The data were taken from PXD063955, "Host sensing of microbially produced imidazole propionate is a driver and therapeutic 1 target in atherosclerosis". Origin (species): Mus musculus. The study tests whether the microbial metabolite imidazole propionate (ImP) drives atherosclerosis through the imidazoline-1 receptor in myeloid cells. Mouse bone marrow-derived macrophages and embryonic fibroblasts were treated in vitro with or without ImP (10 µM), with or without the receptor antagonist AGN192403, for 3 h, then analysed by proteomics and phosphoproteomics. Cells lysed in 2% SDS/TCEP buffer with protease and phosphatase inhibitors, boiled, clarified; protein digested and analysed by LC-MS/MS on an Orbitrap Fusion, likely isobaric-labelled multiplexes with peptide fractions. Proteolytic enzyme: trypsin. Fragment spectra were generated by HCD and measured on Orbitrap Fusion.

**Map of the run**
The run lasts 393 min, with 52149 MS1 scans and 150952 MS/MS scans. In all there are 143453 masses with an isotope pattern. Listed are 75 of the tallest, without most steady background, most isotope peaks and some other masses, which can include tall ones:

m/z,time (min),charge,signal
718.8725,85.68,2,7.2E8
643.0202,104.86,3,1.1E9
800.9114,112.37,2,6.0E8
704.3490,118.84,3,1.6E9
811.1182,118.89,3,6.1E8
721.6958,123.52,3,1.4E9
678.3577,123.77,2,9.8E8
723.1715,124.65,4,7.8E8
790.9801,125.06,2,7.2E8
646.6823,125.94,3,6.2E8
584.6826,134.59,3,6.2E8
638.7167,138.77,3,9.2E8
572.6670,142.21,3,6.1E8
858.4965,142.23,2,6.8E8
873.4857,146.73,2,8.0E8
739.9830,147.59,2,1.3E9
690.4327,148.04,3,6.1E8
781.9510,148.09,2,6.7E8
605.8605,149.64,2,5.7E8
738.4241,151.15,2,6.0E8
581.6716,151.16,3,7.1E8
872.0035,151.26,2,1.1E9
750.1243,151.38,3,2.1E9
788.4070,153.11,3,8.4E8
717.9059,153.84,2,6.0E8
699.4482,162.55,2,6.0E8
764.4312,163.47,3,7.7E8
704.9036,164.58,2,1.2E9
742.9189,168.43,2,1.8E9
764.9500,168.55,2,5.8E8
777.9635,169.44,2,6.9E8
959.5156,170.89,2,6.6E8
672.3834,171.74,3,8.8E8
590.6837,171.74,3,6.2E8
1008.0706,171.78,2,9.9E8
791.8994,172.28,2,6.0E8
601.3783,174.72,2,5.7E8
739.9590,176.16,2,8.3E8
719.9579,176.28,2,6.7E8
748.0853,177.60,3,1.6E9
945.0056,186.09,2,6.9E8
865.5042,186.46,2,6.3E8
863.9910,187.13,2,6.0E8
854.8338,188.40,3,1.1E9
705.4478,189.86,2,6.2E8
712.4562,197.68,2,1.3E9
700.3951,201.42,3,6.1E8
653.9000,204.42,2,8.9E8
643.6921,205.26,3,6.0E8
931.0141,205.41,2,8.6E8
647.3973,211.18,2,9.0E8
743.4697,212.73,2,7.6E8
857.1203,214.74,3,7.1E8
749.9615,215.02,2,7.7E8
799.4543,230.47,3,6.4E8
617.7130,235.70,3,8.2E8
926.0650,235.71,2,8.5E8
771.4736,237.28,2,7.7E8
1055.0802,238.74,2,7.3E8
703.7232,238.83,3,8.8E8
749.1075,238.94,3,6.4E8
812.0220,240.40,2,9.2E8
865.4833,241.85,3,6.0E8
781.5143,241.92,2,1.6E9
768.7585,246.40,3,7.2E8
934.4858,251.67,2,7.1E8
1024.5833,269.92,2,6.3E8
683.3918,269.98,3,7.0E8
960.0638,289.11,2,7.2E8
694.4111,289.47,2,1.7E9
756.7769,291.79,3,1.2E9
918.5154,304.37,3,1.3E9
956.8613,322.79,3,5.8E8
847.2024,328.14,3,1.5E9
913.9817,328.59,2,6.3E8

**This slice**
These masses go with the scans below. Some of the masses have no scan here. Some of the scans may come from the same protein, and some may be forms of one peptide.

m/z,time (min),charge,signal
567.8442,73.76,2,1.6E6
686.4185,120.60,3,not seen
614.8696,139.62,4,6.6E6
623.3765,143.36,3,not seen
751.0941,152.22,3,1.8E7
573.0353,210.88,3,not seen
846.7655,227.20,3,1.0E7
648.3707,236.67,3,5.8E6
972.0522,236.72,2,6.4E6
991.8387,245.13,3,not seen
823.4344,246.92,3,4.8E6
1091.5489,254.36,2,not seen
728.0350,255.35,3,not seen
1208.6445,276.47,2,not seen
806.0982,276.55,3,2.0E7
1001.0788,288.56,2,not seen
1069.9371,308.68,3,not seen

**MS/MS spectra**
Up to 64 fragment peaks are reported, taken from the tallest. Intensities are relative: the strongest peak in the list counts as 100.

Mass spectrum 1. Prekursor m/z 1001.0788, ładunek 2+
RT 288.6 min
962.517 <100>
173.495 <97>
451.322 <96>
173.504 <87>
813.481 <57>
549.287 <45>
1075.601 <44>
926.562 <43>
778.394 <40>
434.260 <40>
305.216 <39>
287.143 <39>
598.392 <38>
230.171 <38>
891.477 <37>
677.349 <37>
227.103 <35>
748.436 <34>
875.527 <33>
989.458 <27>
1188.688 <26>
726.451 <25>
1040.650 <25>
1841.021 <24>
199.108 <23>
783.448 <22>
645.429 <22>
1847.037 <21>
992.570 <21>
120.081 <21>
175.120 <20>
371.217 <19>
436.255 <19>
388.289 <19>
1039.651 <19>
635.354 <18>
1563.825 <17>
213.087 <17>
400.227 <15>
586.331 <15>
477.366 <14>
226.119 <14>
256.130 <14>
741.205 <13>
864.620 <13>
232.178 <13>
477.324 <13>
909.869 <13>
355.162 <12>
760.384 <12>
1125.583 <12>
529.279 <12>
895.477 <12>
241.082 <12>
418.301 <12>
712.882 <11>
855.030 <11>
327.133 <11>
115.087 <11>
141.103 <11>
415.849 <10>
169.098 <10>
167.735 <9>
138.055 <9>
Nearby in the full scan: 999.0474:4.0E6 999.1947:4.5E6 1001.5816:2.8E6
Top candidate: (+304.21)-EDQTLALLSQFK(+304.21)
Reliability: 99%
Protein: Spliceosome-associated protein CWC27 homolog (Cwc27, Q3TKY6)
Labelled peaks:
120.081,imm F
305.216,cleaved tag
434.260,b1
451.322,y1
549.287,b2
598.392,y2
677.349,b3
726.451,y3
760.384,b4-H2O
778.394,b4
813.481,y4
891.477,b5
926.562,y5
962.517,b6
992.570,precursor-NH3++
1039.651,y6
1075.601,b7
1188.688,b8

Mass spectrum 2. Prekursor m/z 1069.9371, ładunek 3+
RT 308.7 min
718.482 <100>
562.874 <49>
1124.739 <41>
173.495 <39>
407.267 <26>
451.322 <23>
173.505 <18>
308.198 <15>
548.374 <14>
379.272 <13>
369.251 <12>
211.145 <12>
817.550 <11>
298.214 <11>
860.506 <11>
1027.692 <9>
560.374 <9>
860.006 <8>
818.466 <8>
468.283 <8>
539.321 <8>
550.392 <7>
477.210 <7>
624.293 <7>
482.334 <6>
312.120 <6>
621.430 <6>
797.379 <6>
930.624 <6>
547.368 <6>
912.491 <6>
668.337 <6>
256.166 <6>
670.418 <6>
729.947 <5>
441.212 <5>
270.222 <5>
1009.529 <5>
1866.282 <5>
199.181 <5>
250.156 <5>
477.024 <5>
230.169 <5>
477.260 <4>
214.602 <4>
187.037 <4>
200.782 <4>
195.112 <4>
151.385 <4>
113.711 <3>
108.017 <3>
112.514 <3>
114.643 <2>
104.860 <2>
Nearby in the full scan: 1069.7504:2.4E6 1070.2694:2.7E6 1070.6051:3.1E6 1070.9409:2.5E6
Top candidate: LIAALSTPSQQVQESVASC(+57.02)LPPLVPAVK(+304.21)
Reliability: 90%
Protein: Stalled ribosome sensor GCN1 (Gcn1, E9PVA8)
Labelled peaks:
195.112,internal PP
199.181,a2
211.145,internal LP
256.166,internal IAA
270.222,a3
298.214,b3
308.198,internal LPP
369.251,b4
407.267,internal PPLV
441.212,internal PSQQ
451.322,y1
482.334,b5
550.392,y2
562.874,y8++
621.430,y3
668.337,internal PSQQVQ
670.418,b7
718.482,y4
817.550,y5
1027.692,y7
1124.739,y8

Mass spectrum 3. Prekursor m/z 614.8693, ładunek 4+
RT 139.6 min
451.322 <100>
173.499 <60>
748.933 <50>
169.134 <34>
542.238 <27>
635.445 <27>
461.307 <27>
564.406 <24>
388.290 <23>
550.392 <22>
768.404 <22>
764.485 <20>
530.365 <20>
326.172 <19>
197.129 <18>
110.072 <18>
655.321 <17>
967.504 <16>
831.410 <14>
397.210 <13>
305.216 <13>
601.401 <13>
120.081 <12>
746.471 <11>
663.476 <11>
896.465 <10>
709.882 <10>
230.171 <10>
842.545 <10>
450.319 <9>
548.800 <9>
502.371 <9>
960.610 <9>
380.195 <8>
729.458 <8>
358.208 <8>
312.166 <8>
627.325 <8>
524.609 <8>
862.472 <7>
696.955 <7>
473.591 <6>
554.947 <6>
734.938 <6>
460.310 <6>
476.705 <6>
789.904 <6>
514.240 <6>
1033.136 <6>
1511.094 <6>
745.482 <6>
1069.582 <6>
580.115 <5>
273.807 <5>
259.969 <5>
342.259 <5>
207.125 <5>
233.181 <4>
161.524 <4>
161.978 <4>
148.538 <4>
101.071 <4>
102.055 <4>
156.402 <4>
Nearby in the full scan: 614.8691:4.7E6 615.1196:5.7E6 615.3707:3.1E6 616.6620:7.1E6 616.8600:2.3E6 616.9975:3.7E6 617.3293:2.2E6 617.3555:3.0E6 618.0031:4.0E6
Top candidate: FQEHIIQAPK(+304.21)PVEAIK(+304.21)
Reliability: 99%
Protein: Cysteine and histidine-rich domain-containing protein 1 (Chordc1, Q9D1P4)
Labelled peaks:
101.071,imm Q
102.055,imm E
110.072,imm H
120.081,imm F
169.134,internal PV-CO
197.129,internal PV
305.216,cleaved tag
326.172,internal PVE
380.195,internal EHI
397.210,internal PVEA
451.322,y1
502.371,internal PK(+304.21)-CO
514.240,a4
530.365,internal PK(+304.21)
542.238,b4
564.406,y2
601.401,internal APK(+304.21)
627.325,a5
635.445,y3
655.321,b5
696.955,y7++
729.458,internal QAPK(+304.21)
745.482,y8++
746.471,y4-H2O
748.933,b10++
764.485,y4
768.404,b6
896.465,b7
960.610,y6
967.504,b8

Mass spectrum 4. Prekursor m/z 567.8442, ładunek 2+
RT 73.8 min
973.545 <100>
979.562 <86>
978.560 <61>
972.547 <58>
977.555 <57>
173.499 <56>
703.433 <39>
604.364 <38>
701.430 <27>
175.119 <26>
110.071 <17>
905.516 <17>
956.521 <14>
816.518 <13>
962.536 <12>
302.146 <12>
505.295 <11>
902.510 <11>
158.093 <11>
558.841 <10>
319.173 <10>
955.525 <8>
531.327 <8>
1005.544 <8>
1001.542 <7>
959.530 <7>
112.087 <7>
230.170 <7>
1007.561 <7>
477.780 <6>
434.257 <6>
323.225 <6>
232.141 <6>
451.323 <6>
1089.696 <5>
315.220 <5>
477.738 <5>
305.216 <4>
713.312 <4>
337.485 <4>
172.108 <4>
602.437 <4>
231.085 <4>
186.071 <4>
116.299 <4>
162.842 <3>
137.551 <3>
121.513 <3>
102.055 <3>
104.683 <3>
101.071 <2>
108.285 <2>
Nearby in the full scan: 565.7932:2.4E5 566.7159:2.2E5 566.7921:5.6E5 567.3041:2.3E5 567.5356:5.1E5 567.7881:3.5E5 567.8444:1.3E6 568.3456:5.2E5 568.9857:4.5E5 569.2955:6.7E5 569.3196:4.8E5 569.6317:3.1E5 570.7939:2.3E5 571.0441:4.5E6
Top candidate: (+304.21)-EAVVISGR
Reliability: 99%
Protein: Bifunctional methylenetetrahydrofolate dehydrogenase/cyclohydrolase, mitochondrial (Mthfd2, P18155)
Labelled peaks:
102.055,imm E
112.087,imm R-NH3
158.093,y1-NH3
175.119,y1
232.141,y2
302.146,y3-NH3
305.216,cleaved tag
319.173,y3
434.257,b1
505.295,b2
531.327,y5
558.841,precursor-H2O++
604.364,b3
701.430,y7
703.433,b4
816.518,b5

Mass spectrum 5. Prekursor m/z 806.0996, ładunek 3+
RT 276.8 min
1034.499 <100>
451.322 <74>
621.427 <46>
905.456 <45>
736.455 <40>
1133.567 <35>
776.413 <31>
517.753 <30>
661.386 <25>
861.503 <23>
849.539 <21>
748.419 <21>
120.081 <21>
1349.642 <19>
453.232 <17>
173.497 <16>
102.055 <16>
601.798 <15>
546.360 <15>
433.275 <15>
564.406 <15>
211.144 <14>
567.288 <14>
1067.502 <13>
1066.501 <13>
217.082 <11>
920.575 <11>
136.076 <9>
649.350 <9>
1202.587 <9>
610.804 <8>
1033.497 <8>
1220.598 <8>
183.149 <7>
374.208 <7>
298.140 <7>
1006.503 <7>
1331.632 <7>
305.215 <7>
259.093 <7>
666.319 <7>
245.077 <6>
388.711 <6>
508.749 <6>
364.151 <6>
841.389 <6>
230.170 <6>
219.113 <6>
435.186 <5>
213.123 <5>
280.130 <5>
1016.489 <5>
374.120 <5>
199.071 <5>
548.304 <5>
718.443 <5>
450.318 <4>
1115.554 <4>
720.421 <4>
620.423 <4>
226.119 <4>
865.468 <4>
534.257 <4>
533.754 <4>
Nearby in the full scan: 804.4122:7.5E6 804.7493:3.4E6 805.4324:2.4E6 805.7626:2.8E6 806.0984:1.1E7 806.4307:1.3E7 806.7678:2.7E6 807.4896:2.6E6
Top candidate: (+304.21)-QLDDEEVSEFALDGLK(+304.21)
Reliability: 99%
Protein: Stalled ribosome sensor GCN1 (Gcn1, E9PVA8)
Labelled peaks:
102.055,imm E
120.081,imm F
199.071,internal SE-H2O
217.082,internal SE
219.113,internal FA
245.077,internal DE
259.093,internal EE
305.215,cleaved tag
364.151,internal SEF
374.120,internal DEE
433.275,b1
435.186,internal SEFA
451.322,y1
546.360,b2
564.406,y2
621.427,y3
661.386,b3
718.443,y4-H2O
736.455,y4
748.419,a4
776.413,b4
849.539,y5
905.456,b5
920.575,y6
1006.503,a6
1016.489,b6-H2O
1034.499,b6
1115.554,b7-H2O
1133.567,b7
1202.587,b8-H2O
1220.598,b8
1331.632,b9-H2O
1349.642,b9

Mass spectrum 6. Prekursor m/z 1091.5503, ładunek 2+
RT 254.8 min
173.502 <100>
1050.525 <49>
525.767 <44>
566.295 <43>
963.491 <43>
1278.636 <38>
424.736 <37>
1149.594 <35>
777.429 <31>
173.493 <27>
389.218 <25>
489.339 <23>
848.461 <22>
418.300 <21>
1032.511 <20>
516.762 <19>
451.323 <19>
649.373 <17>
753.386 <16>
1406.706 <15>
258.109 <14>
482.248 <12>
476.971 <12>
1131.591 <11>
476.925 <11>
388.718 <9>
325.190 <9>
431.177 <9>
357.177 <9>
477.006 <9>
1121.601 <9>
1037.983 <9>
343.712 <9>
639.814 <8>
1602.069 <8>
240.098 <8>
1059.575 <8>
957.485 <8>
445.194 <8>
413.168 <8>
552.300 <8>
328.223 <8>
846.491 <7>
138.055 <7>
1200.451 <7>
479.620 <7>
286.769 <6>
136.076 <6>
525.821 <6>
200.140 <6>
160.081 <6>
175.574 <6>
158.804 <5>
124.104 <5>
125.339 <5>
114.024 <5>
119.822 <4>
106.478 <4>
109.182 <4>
Top candidate: (+304.21)-LAC(+57.02)QADSVEQVDDTILT
Reliability: 99%
Protein: Stalled ribosome sensor GCN1 (Gcn1, E9PVA8)
Labelled peaks:
328.223,y3-H2O
357.177,internal VEQ
418.300,b1
431.177,internal DSVE
445.194,internal DDTI
489.339,b2
649.373,b3
777.429,b4
848.461,b5
963.491,b6
1032.511,b7-H2O
1050.525,b7
1121.601,a8
1131.591,b8-H2O
1149.594,b8
1278.636,b9
1406.706,b10

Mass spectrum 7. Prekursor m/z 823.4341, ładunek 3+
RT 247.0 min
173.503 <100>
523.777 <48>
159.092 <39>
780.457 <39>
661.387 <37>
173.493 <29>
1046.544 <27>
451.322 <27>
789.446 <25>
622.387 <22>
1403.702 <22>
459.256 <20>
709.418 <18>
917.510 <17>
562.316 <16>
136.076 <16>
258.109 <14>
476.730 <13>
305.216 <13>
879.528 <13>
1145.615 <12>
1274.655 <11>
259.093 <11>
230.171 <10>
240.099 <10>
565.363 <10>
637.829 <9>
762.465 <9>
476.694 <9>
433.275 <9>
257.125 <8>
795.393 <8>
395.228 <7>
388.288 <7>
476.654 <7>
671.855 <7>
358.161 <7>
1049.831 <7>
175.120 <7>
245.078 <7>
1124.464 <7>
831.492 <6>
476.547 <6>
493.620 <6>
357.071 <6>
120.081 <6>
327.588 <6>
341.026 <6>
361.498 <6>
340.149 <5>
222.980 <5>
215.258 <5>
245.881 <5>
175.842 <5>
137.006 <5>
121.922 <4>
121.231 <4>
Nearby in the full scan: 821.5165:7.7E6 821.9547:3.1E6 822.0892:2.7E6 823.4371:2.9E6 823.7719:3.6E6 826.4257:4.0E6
Top candidate: (+304.21)-QEVQQEVEEWVASGNK(+304.21)
Reliability: 99%
Protein: Bifunctional methylenetetrahydrofolate dehydrogenase/cyclohydrolase, mitochondrial (Mthfd2, P18155)
Labelled peaks:
159.092,imm W
240.099,internal QE-H2O
257.125,internal QQ
258.109,internal QE
259.093,internal EE
305.216,cleaved tag
340.149,internal EVE-H2O
358.161,internal EVE
433.275,b1
451.322,y1
562.316,b2
565.363,y2
622.387,y3
661.387,b3
709.418,y4
780.457,y5
789.446,b4
879.528,y6
917.510,b5
1046.544,b6
1145.615,b7
1274.655,b8
1403.702,b9

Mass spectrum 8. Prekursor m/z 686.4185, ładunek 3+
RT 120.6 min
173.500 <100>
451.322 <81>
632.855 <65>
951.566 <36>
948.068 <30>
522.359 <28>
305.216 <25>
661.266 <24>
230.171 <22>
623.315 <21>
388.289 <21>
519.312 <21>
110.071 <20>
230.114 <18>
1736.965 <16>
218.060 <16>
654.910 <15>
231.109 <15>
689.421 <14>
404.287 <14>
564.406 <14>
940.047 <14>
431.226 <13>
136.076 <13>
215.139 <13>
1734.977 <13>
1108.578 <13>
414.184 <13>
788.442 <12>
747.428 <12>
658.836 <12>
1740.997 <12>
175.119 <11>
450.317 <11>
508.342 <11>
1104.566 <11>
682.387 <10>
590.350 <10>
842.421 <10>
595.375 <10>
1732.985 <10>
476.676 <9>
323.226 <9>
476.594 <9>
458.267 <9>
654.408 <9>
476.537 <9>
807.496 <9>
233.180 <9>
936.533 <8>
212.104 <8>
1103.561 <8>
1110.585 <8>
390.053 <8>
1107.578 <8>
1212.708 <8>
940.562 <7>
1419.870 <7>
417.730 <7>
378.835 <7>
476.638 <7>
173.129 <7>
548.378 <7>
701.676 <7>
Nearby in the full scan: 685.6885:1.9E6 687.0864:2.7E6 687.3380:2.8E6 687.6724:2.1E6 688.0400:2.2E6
Top candidate: (+304.21)-VDAVK(+304.21)EENLK(+304.21)
Reliability: 99%
Protein: Short coiled-coil protein (Scoc, Q78YZ6)
Labelled peaks:
305.216,cleaved tag
404.287,b1
451.322,y1
519.312,b2
564.406,y2
590.350,b3
689.421,b4
747.428,b8++
807.496,y4
936.533,y5

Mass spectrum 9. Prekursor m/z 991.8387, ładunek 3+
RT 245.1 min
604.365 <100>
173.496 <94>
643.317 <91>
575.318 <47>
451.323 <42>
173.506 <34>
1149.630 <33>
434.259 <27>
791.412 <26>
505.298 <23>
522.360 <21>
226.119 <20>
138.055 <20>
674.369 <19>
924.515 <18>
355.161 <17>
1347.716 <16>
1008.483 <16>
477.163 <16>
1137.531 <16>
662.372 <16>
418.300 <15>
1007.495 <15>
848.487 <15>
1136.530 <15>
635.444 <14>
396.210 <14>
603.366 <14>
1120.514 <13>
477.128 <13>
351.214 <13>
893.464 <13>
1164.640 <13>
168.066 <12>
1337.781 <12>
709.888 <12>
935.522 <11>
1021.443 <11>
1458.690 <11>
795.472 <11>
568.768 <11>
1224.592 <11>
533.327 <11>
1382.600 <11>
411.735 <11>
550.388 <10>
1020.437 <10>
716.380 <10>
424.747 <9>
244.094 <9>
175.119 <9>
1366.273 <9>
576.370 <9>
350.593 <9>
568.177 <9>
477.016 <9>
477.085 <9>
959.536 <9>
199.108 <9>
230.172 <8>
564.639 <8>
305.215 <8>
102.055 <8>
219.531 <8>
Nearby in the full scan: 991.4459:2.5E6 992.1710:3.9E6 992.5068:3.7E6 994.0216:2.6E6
Top candidate: (+304.21)-EAVPFSC(+57.02)EFSPAPTPQEC(+57.02)LAK(+304.21)
Reliability: 99%
Protein: Tetratricopeptide repeat protein 27 (Ttc27, Q8CD92)
Labelled peaks:
102.055,imm E
305.215,cleaved tag
355.161,internal PQE
434.259,b1
451.323,y1
505.298,b2
522.360,y2
575.318,y7++
576.370,a3
604.365,b3
635.444,y3
674.369,y9++
709.888,y10++
795.472,y4
848.487,b5
924.515,y5
935.522,b6
1149.630,y7
1224.592,b8
1458.690,b10
Probable second peptide in the scan: (+304.21)-EVEETDEMDQVELVDFDPNQER/3 at m/z 990.79, with y1 175.119, b2 533.327, y5 643.317, b3 662.372, b4 791.412, b6 1007.495, y8 1020.437, b7 1136.530, b9 1382.600

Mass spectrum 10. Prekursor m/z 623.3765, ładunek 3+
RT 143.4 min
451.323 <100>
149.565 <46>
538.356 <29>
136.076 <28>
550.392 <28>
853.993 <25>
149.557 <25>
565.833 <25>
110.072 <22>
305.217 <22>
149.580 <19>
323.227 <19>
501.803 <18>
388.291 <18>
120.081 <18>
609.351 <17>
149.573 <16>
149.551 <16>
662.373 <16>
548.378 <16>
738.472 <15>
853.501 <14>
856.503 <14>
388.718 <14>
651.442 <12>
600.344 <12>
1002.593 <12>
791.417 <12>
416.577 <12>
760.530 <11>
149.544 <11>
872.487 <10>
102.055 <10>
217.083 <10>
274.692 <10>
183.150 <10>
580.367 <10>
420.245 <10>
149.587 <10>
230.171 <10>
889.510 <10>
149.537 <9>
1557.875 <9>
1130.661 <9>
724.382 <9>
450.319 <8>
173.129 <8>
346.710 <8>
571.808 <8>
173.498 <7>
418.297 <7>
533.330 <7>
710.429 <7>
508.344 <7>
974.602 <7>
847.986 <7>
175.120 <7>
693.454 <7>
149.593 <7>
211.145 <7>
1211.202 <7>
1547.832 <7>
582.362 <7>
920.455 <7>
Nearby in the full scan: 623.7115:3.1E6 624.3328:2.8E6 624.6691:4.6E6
Top candidate: (+304.21)-RGEELLQSLSK(+304.21)
Reliability: 99%
Protein: Stalled ribosome sensor GCN1 (Gcn1, E9PVA8)
Labelled peaks:
102.055,imm E
305.217,cleaved tag
388.718,b4++
451.323,y1
501.803,b6++
538.356,y2
565.833,b7++
600.344,b8-H2O++
609.351,b8++
651.442,y3
738.472,y4
872.487,b5-NH3
889.510,b5
974.602,a6
1002.593,b6
1130.661,b7

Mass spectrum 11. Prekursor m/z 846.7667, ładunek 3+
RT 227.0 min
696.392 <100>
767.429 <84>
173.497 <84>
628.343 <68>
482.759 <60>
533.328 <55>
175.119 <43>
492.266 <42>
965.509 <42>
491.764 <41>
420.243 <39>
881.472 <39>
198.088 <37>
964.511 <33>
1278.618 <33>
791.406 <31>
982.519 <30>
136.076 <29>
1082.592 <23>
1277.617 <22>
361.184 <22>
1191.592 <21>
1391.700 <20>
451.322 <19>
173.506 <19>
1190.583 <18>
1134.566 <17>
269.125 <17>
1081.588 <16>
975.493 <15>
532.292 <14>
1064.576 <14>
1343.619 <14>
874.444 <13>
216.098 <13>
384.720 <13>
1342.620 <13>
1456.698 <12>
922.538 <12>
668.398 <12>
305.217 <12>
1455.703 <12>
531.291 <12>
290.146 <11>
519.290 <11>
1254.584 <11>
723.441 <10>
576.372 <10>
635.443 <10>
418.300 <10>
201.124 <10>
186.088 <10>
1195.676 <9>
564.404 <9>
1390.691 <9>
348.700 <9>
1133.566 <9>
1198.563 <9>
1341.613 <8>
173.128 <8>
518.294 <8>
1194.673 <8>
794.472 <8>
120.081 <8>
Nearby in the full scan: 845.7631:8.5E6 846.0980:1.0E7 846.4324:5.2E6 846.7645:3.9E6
Top candidate: not identified
Some peaks fit a peptide that may have been co-isolated: (+304.21)-DLYANTVLSGGTTM(+15.99)YPGIADR/3 at m/z 845.76, with y1 175.119, y2 290.146, y3 361.184, y5 531.291, b2 533.328, y6 628.343, b3 696.392, b4 767.429, y7 791.406, b5 881.472, b6 982.519, b7 1081.588, b8 1194.673, y12 1254.584, y13 1341.613

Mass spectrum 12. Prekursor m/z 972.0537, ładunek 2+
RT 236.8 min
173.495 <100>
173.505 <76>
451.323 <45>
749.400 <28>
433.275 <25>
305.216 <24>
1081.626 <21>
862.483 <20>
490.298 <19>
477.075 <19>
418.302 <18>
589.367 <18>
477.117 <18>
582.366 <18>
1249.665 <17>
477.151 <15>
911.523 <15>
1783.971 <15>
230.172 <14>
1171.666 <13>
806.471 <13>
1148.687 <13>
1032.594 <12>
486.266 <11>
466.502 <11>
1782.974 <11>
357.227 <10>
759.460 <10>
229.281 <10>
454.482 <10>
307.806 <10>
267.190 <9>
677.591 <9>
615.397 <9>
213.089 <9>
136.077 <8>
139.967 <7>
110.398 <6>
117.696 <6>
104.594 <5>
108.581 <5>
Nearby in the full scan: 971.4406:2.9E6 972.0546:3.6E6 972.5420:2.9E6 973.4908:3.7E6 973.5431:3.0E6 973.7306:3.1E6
Top candidate: (+304.21)-QGVC(+57.02)IGLSEIMK(+304.21)
Reliability: 99%
Protein: Stalled ribosome sensor GCN1 (Gcn1, E9PVA8)
Labelled peaks:
305.216,cleaved tag
433.275,b1
451.323,y1
490.298,b2
582.366,y2
589.367,b3
749.400,b4
862.483,b5
911.523,y5
1032.594,b7
1081.626,y7

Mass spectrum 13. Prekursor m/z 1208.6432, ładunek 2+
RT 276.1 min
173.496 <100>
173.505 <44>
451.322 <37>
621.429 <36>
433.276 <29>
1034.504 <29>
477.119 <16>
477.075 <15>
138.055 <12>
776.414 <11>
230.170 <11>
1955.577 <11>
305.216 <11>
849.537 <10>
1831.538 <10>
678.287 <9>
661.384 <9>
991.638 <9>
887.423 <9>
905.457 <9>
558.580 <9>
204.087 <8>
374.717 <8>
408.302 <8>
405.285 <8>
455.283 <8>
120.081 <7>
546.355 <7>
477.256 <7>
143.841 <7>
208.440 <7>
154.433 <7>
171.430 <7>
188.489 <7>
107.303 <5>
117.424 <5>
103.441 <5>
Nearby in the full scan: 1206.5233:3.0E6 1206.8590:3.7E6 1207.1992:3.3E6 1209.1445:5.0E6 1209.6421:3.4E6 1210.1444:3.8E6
Same neutral mass as scan 5, in a different charge state. Recurring here: scan 5's b2, b3, b4, b5, b6, y1, y3 and y5.
Top candidate: (+304.21)-QLDDEEVSEFALDGLK(+304.21)
Reliability: 99%
Protein: Stalled ribosome sensor GCN1 (Gcn1, E9PVA8)
Labelled peaks:
120.081,imm F
305.216,cleaved tag
405.285,a1
433.276,b1
451.322,y1
546.355,b2
621.429,y3
661.384,b3
776.414,b4
849.537,y5
905.457,b5
1034.504,b6

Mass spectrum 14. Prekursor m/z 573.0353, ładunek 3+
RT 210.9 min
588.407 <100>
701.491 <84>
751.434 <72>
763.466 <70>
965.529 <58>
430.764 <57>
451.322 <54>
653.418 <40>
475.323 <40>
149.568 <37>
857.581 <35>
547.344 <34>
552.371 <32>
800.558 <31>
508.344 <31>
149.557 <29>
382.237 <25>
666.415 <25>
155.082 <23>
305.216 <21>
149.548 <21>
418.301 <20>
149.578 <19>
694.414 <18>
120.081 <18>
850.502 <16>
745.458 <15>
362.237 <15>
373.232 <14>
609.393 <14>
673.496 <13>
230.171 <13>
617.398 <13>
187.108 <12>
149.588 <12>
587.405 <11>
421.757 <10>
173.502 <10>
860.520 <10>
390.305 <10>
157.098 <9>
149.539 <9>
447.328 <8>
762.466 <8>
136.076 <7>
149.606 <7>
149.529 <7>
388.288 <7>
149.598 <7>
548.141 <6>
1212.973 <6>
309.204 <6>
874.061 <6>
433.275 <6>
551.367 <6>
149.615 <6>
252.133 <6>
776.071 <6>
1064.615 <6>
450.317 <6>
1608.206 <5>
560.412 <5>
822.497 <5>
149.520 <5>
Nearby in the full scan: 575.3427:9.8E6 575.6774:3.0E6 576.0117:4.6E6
Top candidate: (+304.21)-GILLVGPPGTGK(+304.21)
Reliability: 99%
Protein: ATP-dependent zinc metalloprotease YME1L1 (Yme1l1, O88967)
Labelled peaks:
155.082,internal GP
157.098,internal VG
252.133,internal GPP
305.216,cleaved tag
362.237,b1
373.232,y5-H2O++
382.237,y5++
421.757,y6-H2O++
430.764,y6++
447.328,a2
451.322,y1
475.323,b2
508.344,y2
560.412,a3
588.407,b3
609.393,y3
666.415,y4
673.496,a4
701.491,b4
745.458,y5-H2O
763.466,y5
800.558,b5
857.581,b6
860.520,y6
Probable second peptide in the scan: (+304.21)-IEFGVDVTTK(+304.21)/3 at m/z 573.01, with b2 547.344, y2 552.371, y3 653.418, b3 694.414, b4 751.434, b5 850.502, b6 965.529

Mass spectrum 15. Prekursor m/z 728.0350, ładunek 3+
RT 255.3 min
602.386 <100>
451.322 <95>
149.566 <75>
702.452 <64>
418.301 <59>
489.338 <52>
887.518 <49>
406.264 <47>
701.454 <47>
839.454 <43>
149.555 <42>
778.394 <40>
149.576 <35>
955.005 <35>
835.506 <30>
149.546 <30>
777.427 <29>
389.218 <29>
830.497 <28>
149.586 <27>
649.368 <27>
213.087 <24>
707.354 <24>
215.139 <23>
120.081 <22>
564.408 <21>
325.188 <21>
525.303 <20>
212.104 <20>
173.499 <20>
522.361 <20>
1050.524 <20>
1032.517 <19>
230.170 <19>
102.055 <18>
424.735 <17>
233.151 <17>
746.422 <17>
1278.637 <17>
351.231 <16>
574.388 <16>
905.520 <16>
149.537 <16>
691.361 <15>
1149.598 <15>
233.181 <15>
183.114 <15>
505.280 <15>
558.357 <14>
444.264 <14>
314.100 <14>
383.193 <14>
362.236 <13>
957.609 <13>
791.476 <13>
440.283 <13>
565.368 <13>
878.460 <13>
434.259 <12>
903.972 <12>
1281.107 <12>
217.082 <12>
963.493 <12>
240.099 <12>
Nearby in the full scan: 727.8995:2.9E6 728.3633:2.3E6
Same neutral mass as scan 6, in a different charge state. Shared peaks include that scan's b1, b2, b3, b4, b6, b7, b8 and b9.
Top candidate: (+304.21)-LAC(+57.02)QADSVEQVDDTILT
Reliability: 99%
Protein: Stalled ribosome sensor GCN1 (Gcn1, E9PVA8)
Labelled peaks:
102.055,y1-H2O
215.139,y2-H2O
233.151,y2
418.301,b1
489.338,b2
649.368,b3
777.427,b4
963.493,b6
1032.517,b7-H2O
1050.524,b7
1149.598,b8
1278.637,b9

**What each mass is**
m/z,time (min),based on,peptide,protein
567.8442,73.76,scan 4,(+304.21)-EAVVISGR,Mthfd2
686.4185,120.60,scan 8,(+304.21)-VDAVK(+304.21)EENLK(+304.21),Scoc
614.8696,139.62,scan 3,FQEHIIQAPK(+304.21)PVEAIK(+304.21),Chordc1
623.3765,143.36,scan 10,(+304.21)-RGEELLQSLSK(+304.21),Gcn1
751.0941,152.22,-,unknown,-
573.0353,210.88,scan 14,(+304.21)-GILLVGPPGTGK(+304.21),Yme1l1
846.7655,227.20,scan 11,unknown,-
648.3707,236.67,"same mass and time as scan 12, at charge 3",(+304.21)-QGVC(+57.02)IGLSEIMK(+304.21),Gcn1
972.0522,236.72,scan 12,(+304.21)-QGVC(+57.02)IGLSEIMK(+304.21),Gcn1
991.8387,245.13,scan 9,(+304.21)-EAVPFSC(+57.02)EFSPAPTPQEC(+57.02)LAK(+304.21),Ttc27
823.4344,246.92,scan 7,(+304.21)-QEVQQEVEEWVASGNK(+304.21),Mthfd2
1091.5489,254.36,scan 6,(+304.21)-LAC(+57.02)QADSVEQVDDTILT,Gcn1
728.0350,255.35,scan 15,(+304.21)-LAC(+57.02)QADSVEQVDDTILT,Gcn1
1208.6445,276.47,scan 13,(+304.21)-QLDDEEVSEFALDGLK(+304.21),Gcn1
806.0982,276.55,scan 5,(+304.21)-QLDDEEVSEFALDGLK(+304.21),Gcn1
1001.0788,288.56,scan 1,(+304.21)-EDQTLALLSQFK(+304.21),Cwc27
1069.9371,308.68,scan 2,LIAALSTPSQQVQESVASC(+57.02)LPPLVPAVK(+304.21),Gcn1

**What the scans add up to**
- Scans 2, 5, 6, 10, 12, 13 and 15: 5 peptides of Stalled ribosome sensor GCN1 (Gcn1, E9PVA8). These scans cover residues 1344-1371, 1981-1992, 2051-2066, 2624-2634 and 2655-2671 of its 2671 residues.
- Scans 4 and 7: 2 peptides of Bifunctional methylenetetrahydrofolate dehydrogenase/cyclohydrolase, mitochondrial (Mthfd2, P18155). These scans cover residues 36-43 and 51-66 of its 350 residues.